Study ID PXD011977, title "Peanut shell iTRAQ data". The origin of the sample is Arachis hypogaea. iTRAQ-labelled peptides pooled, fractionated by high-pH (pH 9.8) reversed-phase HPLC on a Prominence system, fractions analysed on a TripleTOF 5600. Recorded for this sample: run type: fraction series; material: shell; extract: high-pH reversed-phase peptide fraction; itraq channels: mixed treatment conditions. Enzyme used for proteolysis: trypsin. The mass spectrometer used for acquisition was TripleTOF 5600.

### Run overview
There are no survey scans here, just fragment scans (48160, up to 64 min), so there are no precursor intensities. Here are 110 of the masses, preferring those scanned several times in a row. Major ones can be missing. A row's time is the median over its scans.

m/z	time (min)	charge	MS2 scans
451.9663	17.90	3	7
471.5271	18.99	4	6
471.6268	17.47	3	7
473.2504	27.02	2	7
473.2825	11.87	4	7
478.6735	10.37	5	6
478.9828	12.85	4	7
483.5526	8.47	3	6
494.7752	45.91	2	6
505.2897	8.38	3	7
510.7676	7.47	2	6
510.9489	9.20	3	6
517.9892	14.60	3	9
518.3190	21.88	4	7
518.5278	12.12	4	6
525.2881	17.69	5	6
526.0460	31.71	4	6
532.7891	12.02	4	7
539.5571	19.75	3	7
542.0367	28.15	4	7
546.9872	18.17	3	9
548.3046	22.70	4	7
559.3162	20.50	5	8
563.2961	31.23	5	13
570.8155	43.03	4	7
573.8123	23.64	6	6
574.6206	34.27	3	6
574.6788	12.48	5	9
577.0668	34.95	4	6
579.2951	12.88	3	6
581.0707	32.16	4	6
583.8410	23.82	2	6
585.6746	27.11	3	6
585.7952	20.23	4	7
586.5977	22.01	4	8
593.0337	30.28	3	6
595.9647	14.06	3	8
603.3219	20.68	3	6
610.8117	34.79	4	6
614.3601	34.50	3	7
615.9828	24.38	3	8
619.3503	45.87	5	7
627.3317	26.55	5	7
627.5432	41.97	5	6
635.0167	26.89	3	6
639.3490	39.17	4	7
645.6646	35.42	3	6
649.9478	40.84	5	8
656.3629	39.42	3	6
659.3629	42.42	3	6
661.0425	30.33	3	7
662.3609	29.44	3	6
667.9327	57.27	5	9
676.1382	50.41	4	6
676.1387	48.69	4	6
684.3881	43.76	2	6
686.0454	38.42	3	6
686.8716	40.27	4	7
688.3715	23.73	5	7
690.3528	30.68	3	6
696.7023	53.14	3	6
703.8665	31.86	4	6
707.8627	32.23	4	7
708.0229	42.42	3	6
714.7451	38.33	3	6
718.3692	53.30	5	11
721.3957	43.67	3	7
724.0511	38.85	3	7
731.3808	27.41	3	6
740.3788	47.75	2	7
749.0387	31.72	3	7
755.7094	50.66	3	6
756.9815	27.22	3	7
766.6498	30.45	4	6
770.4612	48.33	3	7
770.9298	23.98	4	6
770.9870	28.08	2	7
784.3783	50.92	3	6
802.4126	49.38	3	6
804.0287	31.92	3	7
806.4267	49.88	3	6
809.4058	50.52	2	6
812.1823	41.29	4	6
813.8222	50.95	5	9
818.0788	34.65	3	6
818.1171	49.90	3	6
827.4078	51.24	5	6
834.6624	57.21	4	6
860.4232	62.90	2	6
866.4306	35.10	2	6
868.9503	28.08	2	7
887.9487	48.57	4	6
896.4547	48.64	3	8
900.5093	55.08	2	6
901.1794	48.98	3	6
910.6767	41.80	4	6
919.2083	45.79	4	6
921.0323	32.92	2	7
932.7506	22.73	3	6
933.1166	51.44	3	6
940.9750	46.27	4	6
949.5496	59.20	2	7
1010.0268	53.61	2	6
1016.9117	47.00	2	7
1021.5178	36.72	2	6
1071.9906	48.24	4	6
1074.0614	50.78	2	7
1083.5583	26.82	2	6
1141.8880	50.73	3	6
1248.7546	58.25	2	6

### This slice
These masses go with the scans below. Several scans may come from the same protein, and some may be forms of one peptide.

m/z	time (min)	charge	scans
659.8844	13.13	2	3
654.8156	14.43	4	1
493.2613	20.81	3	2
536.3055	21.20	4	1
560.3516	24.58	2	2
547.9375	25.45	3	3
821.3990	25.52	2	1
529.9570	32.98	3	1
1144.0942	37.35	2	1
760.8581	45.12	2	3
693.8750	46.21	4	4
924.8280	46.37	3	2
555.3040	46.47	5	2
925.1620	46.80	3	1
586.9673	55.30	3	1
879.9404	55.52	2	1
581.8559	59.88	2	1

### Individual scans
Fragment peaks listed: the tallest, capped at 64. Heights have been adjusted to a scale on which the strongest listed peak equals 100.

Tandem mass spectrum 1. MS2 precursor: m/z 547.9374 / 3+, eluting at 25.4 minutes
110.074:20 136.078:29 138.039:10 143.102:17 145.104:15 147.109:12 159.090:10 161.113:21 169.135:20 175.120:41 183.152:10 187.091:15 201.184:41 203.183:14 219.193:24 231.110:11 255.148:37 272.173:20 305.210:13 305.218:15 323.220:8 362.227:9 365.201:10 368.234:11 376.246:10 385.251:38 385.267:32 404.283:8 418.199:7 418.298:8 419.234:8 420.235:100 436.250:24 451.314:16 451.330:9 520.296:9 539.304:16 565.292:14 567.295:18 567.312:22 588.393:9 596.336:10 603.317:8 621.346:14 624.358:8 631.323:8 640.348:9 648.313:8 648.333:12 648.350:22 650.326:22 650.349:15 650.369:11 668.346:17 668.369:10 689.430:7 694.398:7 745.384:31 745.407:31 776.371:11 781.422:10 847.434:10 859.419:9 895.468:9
Peptide call: (itraq8)-METEAEFDPIR
Est. probability: 0.90
Peak annotations: 175.120 [y1], 385.251 [y3], 847.434 [y7], 436.250 [b1], 565.292 [b2], 368.234 [y3-NH3], 648.333 [b3-H2O], 305.210 [cleaved tag]

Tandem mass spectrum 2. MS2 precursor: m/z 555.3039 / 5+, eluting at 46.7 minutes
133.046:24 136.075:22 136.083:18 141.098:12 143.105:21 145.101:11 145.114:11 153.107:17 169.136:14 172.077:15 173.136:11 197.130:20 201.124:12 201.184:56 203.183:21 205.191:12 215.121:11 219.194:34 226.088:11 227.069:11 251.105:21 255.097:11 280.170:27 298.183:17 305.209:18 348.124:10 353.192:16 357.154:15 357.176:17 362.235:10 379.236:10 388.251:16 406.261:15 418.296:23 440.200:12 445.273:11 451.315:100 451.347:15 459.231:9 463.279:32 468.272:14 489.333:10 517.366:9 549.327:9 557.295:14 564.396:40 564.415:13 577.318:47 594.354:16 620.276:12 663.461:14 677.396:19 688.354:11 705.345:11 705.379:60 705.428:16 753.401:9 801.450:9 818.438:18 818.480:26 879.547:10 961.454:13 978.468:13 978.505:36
Peptide call: (itraq8)-TGNQIC(cam)PVTVLQDYSEVIK(itraq8)
Est. probability: 0.99
Peak annotations: 451.315 [y1], 564.396 [y2], 663.461 [y3], 879.547 [y5], 406.261 [b1], 463.279 [b2], 577.318 [b3], 705.379 [b4], 818.480 [b5], 978.505 [b6], 388.251 [y4-NH3++], 445.273 [b2-H2O], 688.354 [b4-NH3], 801.450 [b5-NH3], 961.454 [b6-NH3], 549.327 [a3], 357.154 [int C(cam)PV], 357.176 [int LQD], 136.075 [immonium Y], 305.209 [cleaved tag]

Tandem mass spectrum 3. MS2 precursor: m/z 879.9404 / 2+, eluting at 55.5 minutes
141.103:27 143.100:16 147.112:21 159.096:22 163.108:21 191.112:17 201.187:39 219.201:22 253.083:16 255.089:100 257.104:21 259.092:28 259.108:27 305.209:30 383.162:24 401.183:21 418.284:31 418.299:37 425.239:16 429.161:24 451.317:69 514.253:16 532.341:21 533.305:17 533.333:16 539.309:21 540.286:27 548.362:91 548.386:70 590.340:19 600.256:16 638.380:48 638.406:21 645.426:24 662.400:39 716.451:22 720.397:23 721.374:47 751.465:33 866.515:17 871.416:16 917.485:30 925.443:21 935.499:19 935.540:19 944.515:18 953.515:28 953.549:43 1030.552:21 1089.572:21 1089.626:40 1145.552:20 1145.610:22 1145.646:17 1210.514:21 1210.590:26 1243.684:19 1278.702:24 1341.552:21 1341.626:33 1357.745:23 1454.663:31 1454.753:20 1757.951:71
Peptide call: (itraq8)-IMGNMMDNLFLR
Est. probability: 0.90
Peak annotations: 548.362 [y4], 662.400 [y5], 1210.590 [y10], 1341.626 [y11], 418.299 [b1], 720.397 [b4], 1454.663 [b10-NH3]

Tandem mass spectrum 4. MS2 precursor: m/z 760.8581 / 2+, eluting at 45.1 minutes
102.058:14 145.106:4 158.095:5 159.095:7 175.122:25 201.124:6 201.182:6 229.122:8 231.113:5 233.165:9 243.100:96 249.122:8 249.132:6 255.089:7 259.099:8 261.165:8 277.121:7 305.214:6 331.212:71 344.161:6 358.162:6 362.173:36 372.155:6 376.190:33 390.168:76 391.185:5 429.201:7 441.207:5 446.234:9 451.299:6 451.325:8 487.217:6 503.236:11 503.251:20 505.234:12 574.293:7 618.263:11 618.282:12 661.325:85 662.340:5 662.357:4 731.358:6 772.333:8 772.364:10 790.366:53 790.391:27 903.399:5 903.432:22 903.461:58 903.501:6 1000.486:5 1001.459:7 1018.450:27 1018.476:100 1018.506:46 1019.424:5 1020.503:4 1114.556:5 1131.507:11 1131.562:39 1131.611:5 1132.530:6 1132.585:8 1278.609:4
Peptide call: (ac)-AEFLDLESQDGVR
Est. probability: 0.99
Peak annotations: 175.122 [y1], 331.212 [y3], 446.234 [y4], 574.293 [y5], 661.325 [y6], 790.366 [y7], 903.461 [y8], 1018.476 [y9], 1131.562 [y10], 1278.609 [y11], 243.100 [b2], 390.168 [b3], 503.251 [b4], 618.282 [b5], 731.358 [b6], 158.095 [y1-NH3], 429.201 [y4-NH3], 772.364 [y7-H2O], 1000.486 [y9-H2O], 1001.459 [y9-NH3], 1114.556 [y10-NH3], 372.155 [b3-H2O], 362.173 [a3], 358.162 [int DLE]

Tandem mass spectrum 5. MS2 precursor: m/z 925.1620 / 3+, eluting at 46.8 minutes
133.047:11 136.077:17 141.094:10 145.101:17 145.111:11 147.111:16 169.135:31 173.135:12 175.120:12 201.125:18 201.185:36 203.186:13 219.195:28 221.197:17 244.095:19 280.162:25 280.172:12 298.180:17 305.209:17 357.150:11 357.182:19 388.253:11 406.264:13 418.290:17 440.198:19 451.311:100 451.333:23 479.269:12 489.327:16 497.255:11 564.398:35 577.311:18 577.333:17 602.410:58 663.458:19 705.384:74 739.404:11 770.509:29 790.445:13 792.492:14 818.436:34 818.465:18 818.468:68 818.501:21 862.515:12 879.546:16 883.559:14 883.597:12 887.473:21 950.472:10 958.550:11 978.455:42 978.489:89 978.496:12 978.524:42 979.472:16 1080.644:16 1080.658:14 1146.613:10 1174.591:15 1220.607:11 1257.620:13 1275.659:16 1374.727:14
Peptide call: (itraq8)-TGNQIC(cam)PVTVLQDYSEVIK(itraq8) as its M+1 isotope
Est. probability: 0.80
Alternatives: (itraq8)-TGNQIC(cam)PVTVLQ(deam)DYSEVIK(itraq8) - 0.10
Peak annotations (first sequence): 451.311 [y1], 564.398 [y2], 663.458 [y3], 879.546 [y5], 406.264 [b1], 577.333 [b3], 705.384 [b4], 818.468 [b5], 978.496 [b6], 1275.659 [b9], 1374.727 [b10], 388.253 [y4-NH3++], 862.515 [y5-NH3], 1146.613 [y17-H2O++], 136.077 [immonium Y]

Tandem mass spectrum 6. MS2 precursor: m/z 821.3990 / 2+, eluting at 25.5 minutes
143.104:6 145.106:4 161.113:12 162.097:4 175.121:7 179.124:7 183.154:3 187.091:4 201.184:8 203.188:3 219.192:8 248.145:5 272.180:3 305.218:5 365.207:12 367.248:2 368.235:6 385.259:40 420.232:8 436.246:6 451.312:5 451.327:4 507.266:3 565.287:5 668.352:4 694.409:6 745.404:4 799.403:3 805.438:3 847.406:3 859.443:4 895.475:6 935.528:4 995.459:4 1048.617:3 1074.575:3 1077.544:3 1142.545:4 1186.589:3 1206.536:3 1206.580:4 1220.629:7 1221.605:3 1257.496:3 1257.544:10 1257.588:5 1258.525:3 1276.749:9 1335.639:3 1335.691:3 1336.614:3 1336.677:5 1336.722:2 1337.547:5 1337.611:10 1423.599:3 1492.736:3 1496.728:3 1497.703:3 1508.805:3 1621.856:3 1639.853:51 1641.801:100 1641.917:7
The same neutral mass as scan 1, in a different charge state and at about the same time. The peaks in common include that scan's b1, b2, y1 and y3.
Peptide call: (itraq8)-METEAEFDPIR
Est. probability: 0.99
Peak annotations: 175.121 [y1], 385.259 [y3], 1206.580 [y10], 436.246 [b1], 565.287 [b2], 995.459 [b6], 1142.545 [b7], 1257.544 [b8], 367.248 [y3-H2O], 368.235 [y3-NH3], 1336.614 [b9-H2O], 1641.801 [precursor]

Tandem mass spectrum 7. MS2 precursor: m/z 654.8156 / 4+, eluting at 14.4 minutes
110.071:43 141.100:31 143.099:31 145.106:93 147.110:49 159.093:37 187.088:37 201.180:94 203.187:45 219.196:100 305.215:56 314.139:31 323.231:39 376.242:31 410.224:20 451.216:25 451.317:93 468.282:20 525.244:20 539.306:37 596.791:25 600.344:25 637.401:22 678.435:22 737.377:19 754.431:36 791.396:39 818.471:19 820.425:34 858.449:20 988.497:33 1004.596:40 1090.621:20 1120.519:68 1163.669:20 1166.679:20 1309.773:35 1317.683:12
Peptide call: (itraq8)-YAHDEEAAEDQEETGWK(itraq8)
Est. probability: 0.90
Peak annotations: 451.317 [y1], 637.401 [y2], 468.282 [b1], 539.306 [b2], 791.396 [b4], 525.244 [b6++], 1120.519 [b7], 110.071 [immonium H], 159.093 [immonium W]

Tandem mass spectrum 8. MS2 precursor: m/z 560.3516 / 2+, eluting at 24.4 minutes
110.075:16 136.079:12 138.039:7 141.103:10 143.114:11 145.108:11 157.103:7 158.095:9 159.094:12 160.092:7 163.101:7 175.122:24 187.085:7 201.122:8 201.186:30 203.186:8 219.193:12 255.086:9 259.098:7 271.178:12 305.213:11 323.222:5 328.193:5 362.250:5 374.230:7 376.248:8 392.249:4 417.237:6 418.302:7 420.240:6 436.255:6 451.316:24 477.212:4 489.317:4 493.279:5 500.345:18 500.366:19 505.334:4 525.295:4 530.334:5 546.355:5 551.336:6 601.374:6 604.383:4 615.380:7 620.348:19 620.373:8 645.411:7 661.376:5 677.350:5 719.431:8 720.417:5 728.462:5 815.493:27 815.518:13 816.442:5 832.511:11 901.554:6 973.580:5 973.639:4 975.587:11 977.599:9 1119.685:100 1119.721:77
Peptide call: (itraq8)-SLDVILR
Est. probability: 0.90
Peak annotations: 175.122 [y1], 500.366 [y4], 615.380 [y5], 728.462 [y6], 392.249 [b1], 505.334 [b2], 620.348 [b3], 719.431 [b4], 832.511 [b5], 158.095 [y1-NH3], 271.178 [y2-NH3], 305.213 [cleaved tag]

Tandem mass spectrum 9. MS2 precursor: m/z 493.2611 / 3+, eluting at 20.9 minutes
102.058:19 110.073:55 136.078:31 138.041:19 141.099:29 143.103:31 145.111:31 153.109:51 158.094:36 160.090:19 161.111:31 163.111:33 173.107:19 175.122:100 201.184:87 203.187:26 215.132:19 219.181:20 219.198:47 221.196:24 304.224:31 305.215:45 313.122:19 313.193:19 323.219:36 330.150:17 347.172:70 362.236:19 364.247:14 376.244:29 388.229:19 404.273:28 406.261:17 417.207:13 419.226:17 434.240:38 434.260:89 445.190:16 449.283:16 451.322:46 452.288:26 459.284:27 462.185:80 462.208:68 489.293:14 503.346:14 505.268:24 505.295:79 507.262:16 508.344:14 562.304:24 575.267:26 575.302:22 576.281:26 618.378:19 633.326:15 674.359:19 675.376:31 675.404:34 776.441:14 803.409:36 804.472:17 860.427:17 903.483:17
Peptide call: (itraq8)-EALGEVLN(deam)GDR
Est. probability: 0.99
Peak annotations: 175.122 [y1], 347.172 [y3], 462.208 [y4], 674.359 [y6], 803.409 [y7], 860.427 [y8], 434.260 [b1], 505.295 [b2], 618.378 [b3], 675.404 [b4], 158.094 [y1-NH3], 330.150 [y3-NH3], 406.261 [a1], 305.215 [cleaved tag]

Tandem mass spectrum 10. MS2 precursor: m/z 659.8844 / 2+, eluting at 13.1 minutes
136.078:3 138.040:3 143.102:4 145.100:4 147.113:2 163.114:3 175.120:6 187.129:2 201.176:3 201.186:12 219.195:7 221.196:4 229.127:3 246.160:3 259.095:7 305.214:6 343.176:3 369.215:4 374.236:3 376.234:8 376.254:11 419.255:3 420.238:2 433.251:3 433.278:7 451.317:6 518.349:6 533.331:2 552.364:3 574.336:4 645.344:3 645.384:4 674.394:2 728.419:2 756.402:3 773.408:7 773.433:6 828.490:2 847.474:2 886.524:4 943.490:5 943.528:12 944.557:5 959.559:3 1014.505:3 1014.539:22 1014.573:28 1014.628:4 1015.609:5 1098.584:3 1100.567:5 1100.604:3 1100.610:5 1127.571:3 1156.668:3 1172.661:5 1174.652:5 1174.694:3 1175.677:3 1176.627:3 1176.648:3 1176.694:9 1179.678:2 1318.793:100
Peptide call: (itraq8)-AGIQATLNAR
Est. probability: 0.99
Peak annotations: 175.120 [y1], 246.160 [y2], 574.336 [y5], 645.384 [y6], 773.433 [y7], 886.524 [y8], 943.528 [y9], 376.254 [b1], 433.278 [b2], 229.127 [y2-NH3], 343.176 [y3-NH3], 756.402 [y7-NH3], 728.419 [b5-NH3], 828.490 [b6-H2O], 1318.793 [precursor], 305.214 [cleaved tag]

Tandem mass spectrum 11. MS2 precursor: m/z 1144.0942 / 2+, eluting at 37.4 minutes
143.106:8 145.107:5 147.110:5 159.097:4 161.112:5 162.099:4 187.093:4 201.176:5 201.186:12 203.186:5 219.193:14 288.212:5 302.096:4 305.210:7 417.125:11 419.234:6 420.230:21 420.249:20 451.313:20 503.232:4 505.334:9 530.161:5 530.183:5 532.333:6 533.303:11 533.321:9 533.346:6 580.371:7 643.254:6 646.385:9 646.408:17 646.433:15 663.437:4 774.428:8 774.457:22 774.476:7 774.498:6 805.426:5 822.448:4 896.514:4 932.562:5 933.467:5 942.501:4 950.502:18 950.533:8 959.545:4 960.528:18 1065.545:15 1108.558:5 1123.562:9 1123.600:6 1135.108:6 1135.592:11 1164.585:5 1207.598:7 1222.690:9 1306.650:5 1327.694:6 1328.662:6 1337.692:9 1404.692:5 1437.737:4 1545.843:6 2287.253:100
Peptide call: (itraq8)-DLIQWYVDQQNEK(itraq8)
Est. probability: 0.99
Peak annotations: 451.313 [y1], 580.371 [y2], 822.448 [y4], 950.533 [y5], 1065.545 [y6], 1327.694 [y8], 533.321 [b2], 646.408 [b3], 774.457 [b4], 960.528 [b5], 1123.600 [b6], 1222.690 [b7], 1337.692 [b8], 805.426 [y4-NH3], 505.334 [a2], 1135.108 [precursor-H2O++], 1135.592 [precursor-NH3++], 305.210 [cleaved tag]

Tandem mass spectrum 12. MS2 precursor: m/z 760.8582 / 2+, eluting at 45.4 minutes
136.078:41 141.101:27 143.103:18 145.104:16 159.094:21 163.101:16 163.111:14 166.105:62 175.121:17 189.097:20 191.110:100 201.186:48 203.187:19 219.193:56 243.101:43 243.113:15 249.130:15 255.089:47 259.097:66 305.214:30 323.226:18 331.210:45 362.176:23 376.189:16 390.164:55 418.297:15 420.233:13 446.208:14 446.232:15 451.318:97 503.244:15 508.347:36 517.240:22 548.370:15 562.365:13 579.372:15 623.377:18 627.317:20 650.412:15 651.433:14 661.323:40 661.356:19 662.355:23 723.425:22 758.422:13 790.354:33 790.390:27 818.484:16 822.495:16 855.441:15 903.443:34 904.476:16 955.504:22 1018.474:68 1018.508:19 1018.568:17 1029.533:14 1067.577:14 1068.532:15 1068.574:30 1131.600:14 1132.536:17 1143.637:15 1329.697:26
Same precursor as scan 4 and at about the same time. Shared peaks include scan 4's b4, y1, y3, y4, y6, y7, y8 and y9.
Peptide call: (ac)-AEFLDLESQDGVR
Est. probability: 0.99
Peak annotations: 175.121 [y1], 331.210 [y3], 446.232 [y4], 661.323 [y6], 790.354 [y7], 903.443 [y8], 1018.474 [y9], 243.101 [b2], 390.164 [b3], 503.244 [b4], 362.176 [a3]

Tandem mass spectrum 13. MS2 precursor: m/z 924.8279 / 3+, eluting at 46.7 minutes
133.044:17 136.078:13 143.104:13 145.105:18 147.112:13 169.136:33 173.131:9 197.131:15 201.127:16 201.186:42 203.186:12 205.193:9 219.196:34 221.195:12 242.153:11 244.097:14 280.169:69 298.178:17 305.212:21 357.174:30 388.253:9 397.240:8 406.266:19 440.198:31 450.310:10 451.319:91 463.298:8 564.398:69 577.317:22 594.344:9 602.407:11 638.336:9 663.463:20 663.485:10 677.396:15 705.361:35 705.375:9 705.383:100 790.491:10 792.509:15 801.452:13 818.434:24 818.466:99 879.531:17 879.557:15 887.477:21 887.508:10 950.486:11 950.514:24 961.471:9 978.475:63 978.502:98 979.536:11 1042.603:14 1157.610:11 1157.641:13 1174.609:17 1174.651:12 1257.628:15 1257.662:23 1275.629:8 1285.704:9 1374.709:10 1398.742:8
The same neutral mass as scan 2, in a different charge state and at about the same time. Recurring here: scan 2's b3, b4, b5, b6, y1, y2, y3 and y5.
Peptide call: (itraq8)-TGNQIC(cam)PVTVLQDYSEVIK(itraq8)
Est. probability: 0.99
Peak annotations: 451.319 [y1], 564.398 [y2], 663.463 [y3], 792.509 [y4], 879.557 [y5], 1042.603 [y6], 1157.641 [y7], 1285.704 [y8], 406.266 [b1], 577.317 [b3], 705.383 [b4], 818.466 [b5], 978.502 [b6], 1174.609 [b8], 1374.709 [b10], 388.253 [y4-NH3++], 801.452 [b5-NH3], 961.471 [b6-NH3], 1157.610 [b8-NH3], 1257.662 [b9-H2O], 298.178 [int PVT], 357.174 [int LQD], 133.044 [immonium C(cam)], 136.078 [immonium Y], 305.212 [cleaved tag]

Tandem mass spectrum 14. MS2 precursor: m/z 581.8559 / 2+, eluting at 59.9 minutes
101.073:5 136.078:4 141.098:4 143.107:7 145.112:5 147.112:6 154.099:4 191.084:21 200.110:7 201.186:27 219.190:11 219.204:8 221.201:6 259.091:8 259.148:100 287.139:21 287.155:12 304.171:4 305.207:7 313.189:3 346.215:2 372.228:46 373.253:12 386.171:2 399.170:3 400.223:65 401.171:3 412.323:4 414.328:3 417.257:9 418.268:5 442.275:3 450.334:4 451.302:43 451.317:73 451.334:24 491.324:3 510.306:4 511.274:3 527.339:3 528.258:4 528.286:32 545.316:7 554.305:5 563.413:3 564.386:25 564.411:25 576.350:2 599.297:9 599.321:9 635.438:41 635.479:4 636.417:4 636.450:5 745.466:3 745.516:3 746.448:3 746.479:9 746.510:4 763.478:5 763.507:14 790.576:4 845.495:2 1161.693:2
Peptide call: no reliable match

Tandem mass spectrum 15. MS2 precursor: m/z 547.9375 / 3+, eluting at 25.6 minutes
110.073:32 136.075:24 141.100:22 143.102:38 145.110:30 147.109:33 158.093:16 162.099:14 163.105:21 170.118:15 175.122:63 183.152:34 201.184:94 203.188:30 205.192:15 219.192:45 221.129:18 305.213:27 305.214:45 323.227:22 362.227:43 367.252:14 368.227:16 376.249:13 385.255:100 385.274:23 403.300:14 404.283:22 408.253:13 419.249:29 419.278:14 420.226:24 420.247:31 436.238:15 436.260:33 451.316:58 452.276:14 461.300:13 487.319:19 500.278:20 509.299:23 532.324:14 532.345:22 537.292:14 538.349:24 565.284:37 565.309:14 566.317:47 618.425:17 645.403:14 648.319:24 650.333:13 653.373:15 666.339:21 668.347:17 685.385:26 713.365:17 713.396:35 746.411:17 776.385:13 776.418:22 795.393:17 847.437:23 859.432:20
Same precursor as scan 1 and at about the same time. Recurring here: that scan's b1, y1, y3 and y7.
Peptide call: (itraq8)-METEAEFDPIR
Est. probability: 0.99
Peak annotations: 175.122 [y1], 385.255 [y3], 500.278 [y4], 776.385 [y6], 847.437 [y7], 436.260 [b1], 666.339 [b3], 795.393 [b4], 158.093 [y1-NH3], 368.227 [y3-NH3], 408.253 [a1], 537.292 [a2], 305.213 [cleaved tag]

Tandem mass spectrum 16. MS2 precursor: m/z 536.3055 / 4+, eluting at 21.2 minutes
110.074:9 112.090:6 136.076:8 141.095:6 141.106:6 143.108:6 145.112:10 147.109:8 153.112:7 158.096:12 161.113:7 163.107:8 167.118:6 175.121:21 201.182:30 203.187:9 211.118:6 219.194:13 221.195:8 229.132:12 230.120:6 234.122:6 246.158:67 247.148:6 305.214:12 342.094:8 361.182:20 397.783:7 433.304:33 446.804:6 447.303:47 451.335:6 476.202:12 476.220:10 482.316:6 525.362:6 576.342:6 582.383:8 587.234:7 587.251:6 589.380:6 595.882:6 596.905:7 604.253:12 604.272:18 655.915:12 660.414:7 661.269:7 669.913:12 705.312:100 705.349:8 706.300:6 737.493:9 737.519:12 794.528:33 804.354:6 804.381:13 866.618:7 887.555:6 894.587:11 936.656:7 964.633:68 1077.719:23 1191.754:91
Peptide call: (itraq8)-K(itraq8)GVAINFVTQDDAR
Est. probability: 0.99
Peak annotations: 175.121 [y1], 246.158 [y2], 361.182 [y3], 476.202 [y4], 604.272 [y5], 705.312 [y6], 804.381 [y7], 476.220 [y8++], 737.519 [b1], 794.528 [b2], 447.303 [b3++], 964.633 [b4], 1077.719 [b5], 1191.754 [b6], 669.913 [b7++], 229.132 [y2-NH3], 587.234 [y5-NH3], 305.214 [cleaved tag]

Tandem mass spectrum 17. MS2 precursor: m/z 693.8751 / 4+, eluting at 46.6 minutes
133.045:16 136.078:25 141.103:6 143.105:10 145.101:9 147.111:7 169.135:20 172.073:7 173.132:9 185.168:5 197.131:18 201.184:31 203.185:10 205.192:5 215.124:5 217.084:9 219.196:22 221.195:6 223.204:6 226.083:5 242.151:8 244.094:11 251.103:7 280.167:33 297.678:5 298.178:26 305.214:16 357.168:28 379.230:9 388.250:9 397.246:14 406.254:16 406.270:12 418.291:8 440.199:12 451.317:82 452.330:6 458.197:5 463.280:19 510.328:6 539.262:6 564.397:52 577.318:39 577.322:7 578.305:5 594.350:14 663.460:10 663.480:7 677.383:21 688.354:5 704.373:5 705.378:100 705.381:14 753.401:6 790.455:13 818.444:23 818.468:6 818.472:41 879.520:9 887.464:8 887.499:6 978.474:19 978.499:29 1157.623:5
The same neutral mass as scan 13, at another charge and at about the same time. The peaks in common include that scan's b3, b4, b5, b6, y1, y2 and y7.
Peptide call: (itraq8)-TGNQIC(cam)PVTVLQDYSEVIK(itraq8)
Est. probability: 0.99
Peak annotations: 451.317 [y1], 564.397 [y2], 663.480 [y3], 1157.623 [y7], 406.254 [b1], 463.280 [b2], 577.322 [b3], 705.381 [b4], 818.468 [b5], 978.499 [b6], 388.250 [y4-NH3++], 688.354 [b4-NH3], 677.383 [a4], 397.246 [int PVTV], 510.328 [int PVTVL], 136.078 [immonium Y], 305.214 [cleaved tag]

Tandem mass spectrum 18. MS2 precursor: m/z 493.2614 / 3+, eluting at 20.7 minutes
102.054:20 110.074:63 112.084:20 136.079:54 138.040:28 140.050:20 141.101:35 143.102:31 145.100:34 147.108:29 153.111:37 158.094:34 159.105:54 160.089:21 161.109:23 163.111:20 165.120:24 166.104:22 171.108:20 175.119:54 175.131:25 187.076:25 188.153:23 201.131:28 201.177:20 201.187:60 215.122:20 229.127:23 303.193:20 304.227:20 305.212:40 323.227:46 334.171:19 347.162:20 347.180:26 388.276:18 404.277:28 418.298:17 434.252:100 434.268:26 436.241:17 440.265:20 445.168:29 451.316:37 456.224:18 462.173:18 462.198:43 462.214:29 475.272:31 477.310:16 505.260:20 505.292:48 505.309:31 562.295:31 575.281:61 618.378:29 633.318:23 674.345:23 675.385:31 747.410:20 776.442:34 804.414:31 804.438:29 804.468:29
Same precursor as scan 9 and at about the same time. Shared peaks include scan 9's b1, b2, b3, y1, y3, y4 and y6.
Peptide call: (itraq8)-EALGEVLN(deam)GDR
Est. probability: 0.98
Peak annotations: 175.119 [y1], 347.162 [y3], 462.198 [y4], 575.281 [y5], 674.345 [y6], 434.252 [b1], 505.292 [b2], 618.378 [b3], 675.385 [b4], 804.438 [b5], 158.094 [y1-NH3], 445.168 [y4-NH3], 776.442 [a5], 102.054 [immonium E], 305.212 [cleaved tag]

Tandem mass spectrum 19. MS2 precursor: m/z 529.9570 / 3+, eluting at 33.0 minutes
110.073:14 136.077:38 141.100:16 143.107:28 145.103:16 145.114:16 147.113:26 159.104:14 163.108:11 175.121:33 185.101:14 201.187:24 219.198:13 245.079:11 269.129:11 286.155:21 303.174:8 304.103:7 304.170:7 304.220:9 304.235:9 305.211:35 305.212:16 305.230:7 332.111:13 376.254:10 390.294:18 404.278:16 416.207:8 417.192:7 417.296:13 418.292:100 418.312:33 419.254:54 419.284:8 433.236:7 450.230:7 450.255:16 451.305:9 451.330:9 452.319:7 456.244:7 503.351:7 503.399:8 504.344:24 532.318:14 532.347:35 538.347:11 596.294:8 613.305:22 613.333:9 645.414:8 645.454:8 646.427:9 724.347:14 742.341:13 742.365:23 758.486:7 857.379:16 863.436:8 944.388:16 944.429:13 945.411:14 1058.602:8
Peptide call: (itraq8)-LIISDEYFQR
Est. probability: 0.99
Peak annotations: 175.121 [y1], 303.174 [y2], 613.305 [y4], 742.341 [y5], 857.379 [y6], 944.429 [y7], 418.292 [b1], 286.155 [y2-NH3], 596.294 [y4-NH3], 724.347 [y5-H2O], 390.294 [a1], 136.077 [immonium Y], 305.211 [cleaved tag]

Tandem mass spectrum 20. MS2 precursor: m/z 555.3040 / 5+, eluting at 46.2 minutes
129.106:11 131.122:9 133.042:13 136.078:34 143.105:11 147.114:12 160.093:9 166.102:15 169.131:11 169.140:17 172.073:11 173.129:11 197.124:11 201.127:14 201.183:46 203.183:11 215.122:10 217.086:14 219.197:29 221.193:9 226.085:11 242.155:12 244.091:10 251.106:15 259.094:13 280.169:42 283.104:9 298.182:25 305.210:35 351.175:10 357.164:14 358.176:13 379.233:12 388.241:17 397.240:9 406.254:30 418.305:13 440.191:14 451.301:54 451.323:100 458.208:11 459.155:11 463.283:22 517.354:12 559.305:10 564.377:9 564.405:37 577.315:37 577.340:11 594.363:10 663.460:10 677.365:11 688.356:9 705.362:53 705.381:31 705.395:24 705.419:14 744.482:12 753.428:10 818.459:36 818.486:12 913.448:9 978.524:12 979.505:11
The same precursor as scan 2 and at about the same time. Shared peaks include scan 2's b1, b2, b3, b4, y1, y2 and y3.
Peptide call: (itraq8)-TGNQIC(cam)PVTVLQDYSEVIK(itraq8)
Est. probability: 0.90
Peak annotations: 451.323 [y1], 564.405 [y2], 663.460 [y3], 406.254 [b1], 463.283 [b2], 577.315 [b3], 705.381 [b4], 818.459 [b5], 388.241 [y4-NH3++], 559.305 [b3-H2O], 688.356 [b4-NH3], 397.240 [int PVTV], 133.042 [immonium C(cam)], 136.078 [immonium Y], 305.210 [cleaved tag]

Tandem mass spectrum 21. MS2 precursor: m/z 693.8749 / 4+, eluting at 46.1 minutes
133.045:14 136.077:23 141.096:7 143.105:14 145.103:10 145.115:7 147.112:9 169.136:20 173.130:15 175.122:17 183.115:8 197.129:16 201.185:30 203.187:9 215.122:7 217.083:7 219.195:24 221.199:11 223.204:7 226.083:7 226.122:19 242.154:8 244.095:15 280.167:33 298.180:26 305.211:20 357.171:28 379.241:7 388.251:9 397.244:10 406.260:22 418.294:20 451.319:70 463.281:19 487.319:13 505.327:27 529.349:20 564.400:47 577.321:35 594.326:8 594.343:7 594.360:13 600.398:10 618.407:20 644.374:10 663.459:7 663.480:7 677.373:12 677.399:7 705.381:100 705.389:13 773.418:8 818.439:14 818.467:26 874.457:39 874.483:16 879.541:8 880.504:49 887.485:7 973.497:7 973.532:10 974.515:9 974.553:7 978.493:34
The same precursor as scan 17. Shared peaks include that scan's b1, b2, b3, b4, b5, b6, y1 and y2.
Peptide call: (itraq8)-TGNQIC(cam)PVTVLQDYSEVIK(itraq8)
Est. probability: 0.99
Peak annotations: 451.319 [y1], 564.400 [y2], 879.541 [y5], 406.260 [b1], 463.281 [b2], 577.321 [b3], 705.381 [b4], 818.467 [b5], 978.493 [b6], 388.251 [y4-NH3++], 397.244 [int PVTV], 136.077 [immonium Y], 305.211 [cleaved tag]

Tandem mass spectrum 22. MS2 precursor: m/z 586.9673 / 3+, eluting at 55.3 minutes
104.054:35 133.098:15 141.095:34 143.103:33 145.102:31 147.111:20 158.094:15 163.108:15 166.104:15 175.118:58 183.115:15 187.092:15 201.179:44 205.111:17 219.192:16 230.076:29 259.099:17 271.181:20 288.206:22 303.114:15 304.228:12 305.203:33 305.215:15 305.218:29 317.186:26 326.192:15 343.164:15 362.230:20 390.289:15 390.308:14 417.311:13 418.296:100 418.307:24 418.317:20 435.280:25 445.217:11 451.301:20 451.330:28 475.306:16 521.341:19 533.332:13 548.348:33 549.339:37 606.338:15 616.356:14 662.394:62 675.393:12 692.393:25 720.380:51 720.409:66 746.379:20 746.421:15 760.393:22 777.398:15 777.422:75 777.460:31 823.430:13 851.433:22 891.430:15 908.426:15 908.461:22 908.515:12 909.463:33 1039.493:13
Same neutral mass as scan 3, in a different charge state and at about the same time. The peaks in common include scan 3's b1, b4, y4 and y5.
Peptide call: (itraq8)-IMGNMMDNLFLR
Est. probability: 0.99
Peak annotations: 175.118 [y1], 288.206 [y2], 435.280 [y3], 548.348 [y4], 662.394 [y5], 777.422 [y6], 908.461 [y7], 1039.493 [y8], 418.296 [b1], 549.339 [b2], 720.409 [b4], 851.433 [b5], 158.094 [y1-NH3], 271.181 [y2-NH3], 760.393 [y6-NH3], 891.430 [y7-NH3], 390.308 [a1], 521.341 [a2], 230.076 [int DN], 104.054 [immonium M]

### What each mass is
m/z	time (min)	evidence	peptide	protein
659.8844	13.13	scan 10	(itraq8)-AGIQATLNAR	DNA replication licensing factor MCM6 (A0A445DIN1)
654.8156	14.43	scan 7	(itraq8)-YAHDEEAAEDQEETGWK(itraq8)	Transmembrane 9 superfamily member (A0A445D152)
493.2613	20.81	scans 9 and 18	(itraq8)-EALGEVLN(deam)GDR	Transmembrane 9 superfamily member (A0A445D152)
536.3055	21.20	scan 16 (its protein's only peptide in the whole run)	(itraq8)-K(itraq8)GVAINFVTQDDAR	RNA helicase (A0A444XDG9) (rests on one peptide)
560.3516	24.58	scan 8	(itraq8)-SLDVILR	DNA replication licensing factor MCM6 (A0A445DIN1)
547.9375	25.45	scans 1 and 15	(itraq8)-METEAEFDPIR	Protein transport protein SEC23 (A0A445BNI6)
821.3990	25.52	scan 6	(itraq8)-METEAEFDPIR	Protein transport protein SEC23 (A0A445BNI6)
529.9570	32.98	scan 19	(itraq8)-LIISDEYFQR	DNA replication licensing factor MCM6 (A0A445DIN1)
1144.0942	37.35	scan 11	(itraq8)-DLIQWYVDQQNEK(itraq8)	DNA replication licensing factor MCM6 (A0A445DIN1)
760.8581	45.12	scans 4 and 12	(ac)-AEFLDLESQDGVR	Protein transport protein SEC23 (A0A445BNI6)
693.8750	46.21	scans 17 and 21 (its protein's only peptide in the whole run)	(itraq8)-TGNQIC(cam)PVTVLQDYSEVIK(itraq8)	Uncharacterized protein (A0A445D4G8) (rests on one peptide)
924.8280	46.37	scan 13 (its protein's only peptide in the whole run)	(itraq8)-TGNQIC(cam)PVTVLQDYSEVIK(itraq8)	Uncharacterized protein (A0A445D4G8) (rests on one peptide)
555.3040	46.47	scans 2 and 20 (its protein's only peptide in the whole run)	(itraq8)-TGNQIC(cam)PVTVLQDYSEVIK(itraq8)	Uncharacterized protein (A0A445D4G8) (rests on one peptide)
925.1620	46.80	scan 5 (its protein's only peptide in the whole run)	(itraq8)-TGNQIC(cam)PVTVLQDYSEVIK(itraq8) as its M+1 isotope (uncertain)	Uncharacterized protein (A0A445D4G8) (rests on one peptide)
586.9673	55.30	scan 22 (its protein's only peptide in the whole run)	(itraq8)-IMGNMMDNLFLR	SEC7 domain-containing protein (A0A444ZAW5) (rests on one peptide)
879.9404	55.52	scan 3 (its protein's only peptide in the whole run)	(itraq8)-IMGNMMDNLFLR	SEC7 domain-containing protein (A0A444ZAW5) (rests on one peptide)
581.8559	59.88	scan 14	unknown	-

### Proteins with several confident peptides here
- Scans 1, 4, 6, 12 and 15: 2 peptides of Protein transport protein SEC23 (Ahy_A09g045916, A0A445BNI6). These scans cover residues 2-14 and 570-580 of its 796 residues.
- Scans 7, 9 and 18: 2 peptides of Transmembrane 9 superfamily member (Ahy_A05g022660, A0A445D152). These scans cover residues 73-83 and 261-277 of its 592 residues.
- Scans 8, 10, 11 and 19: 4 peptides of DNA replication licensing factor MCM6 (Ahy_A04g020726, A0A445DIN1). These scans cover residues 219-225, 519-528, 754-763 and 793-805 of its 870 residues.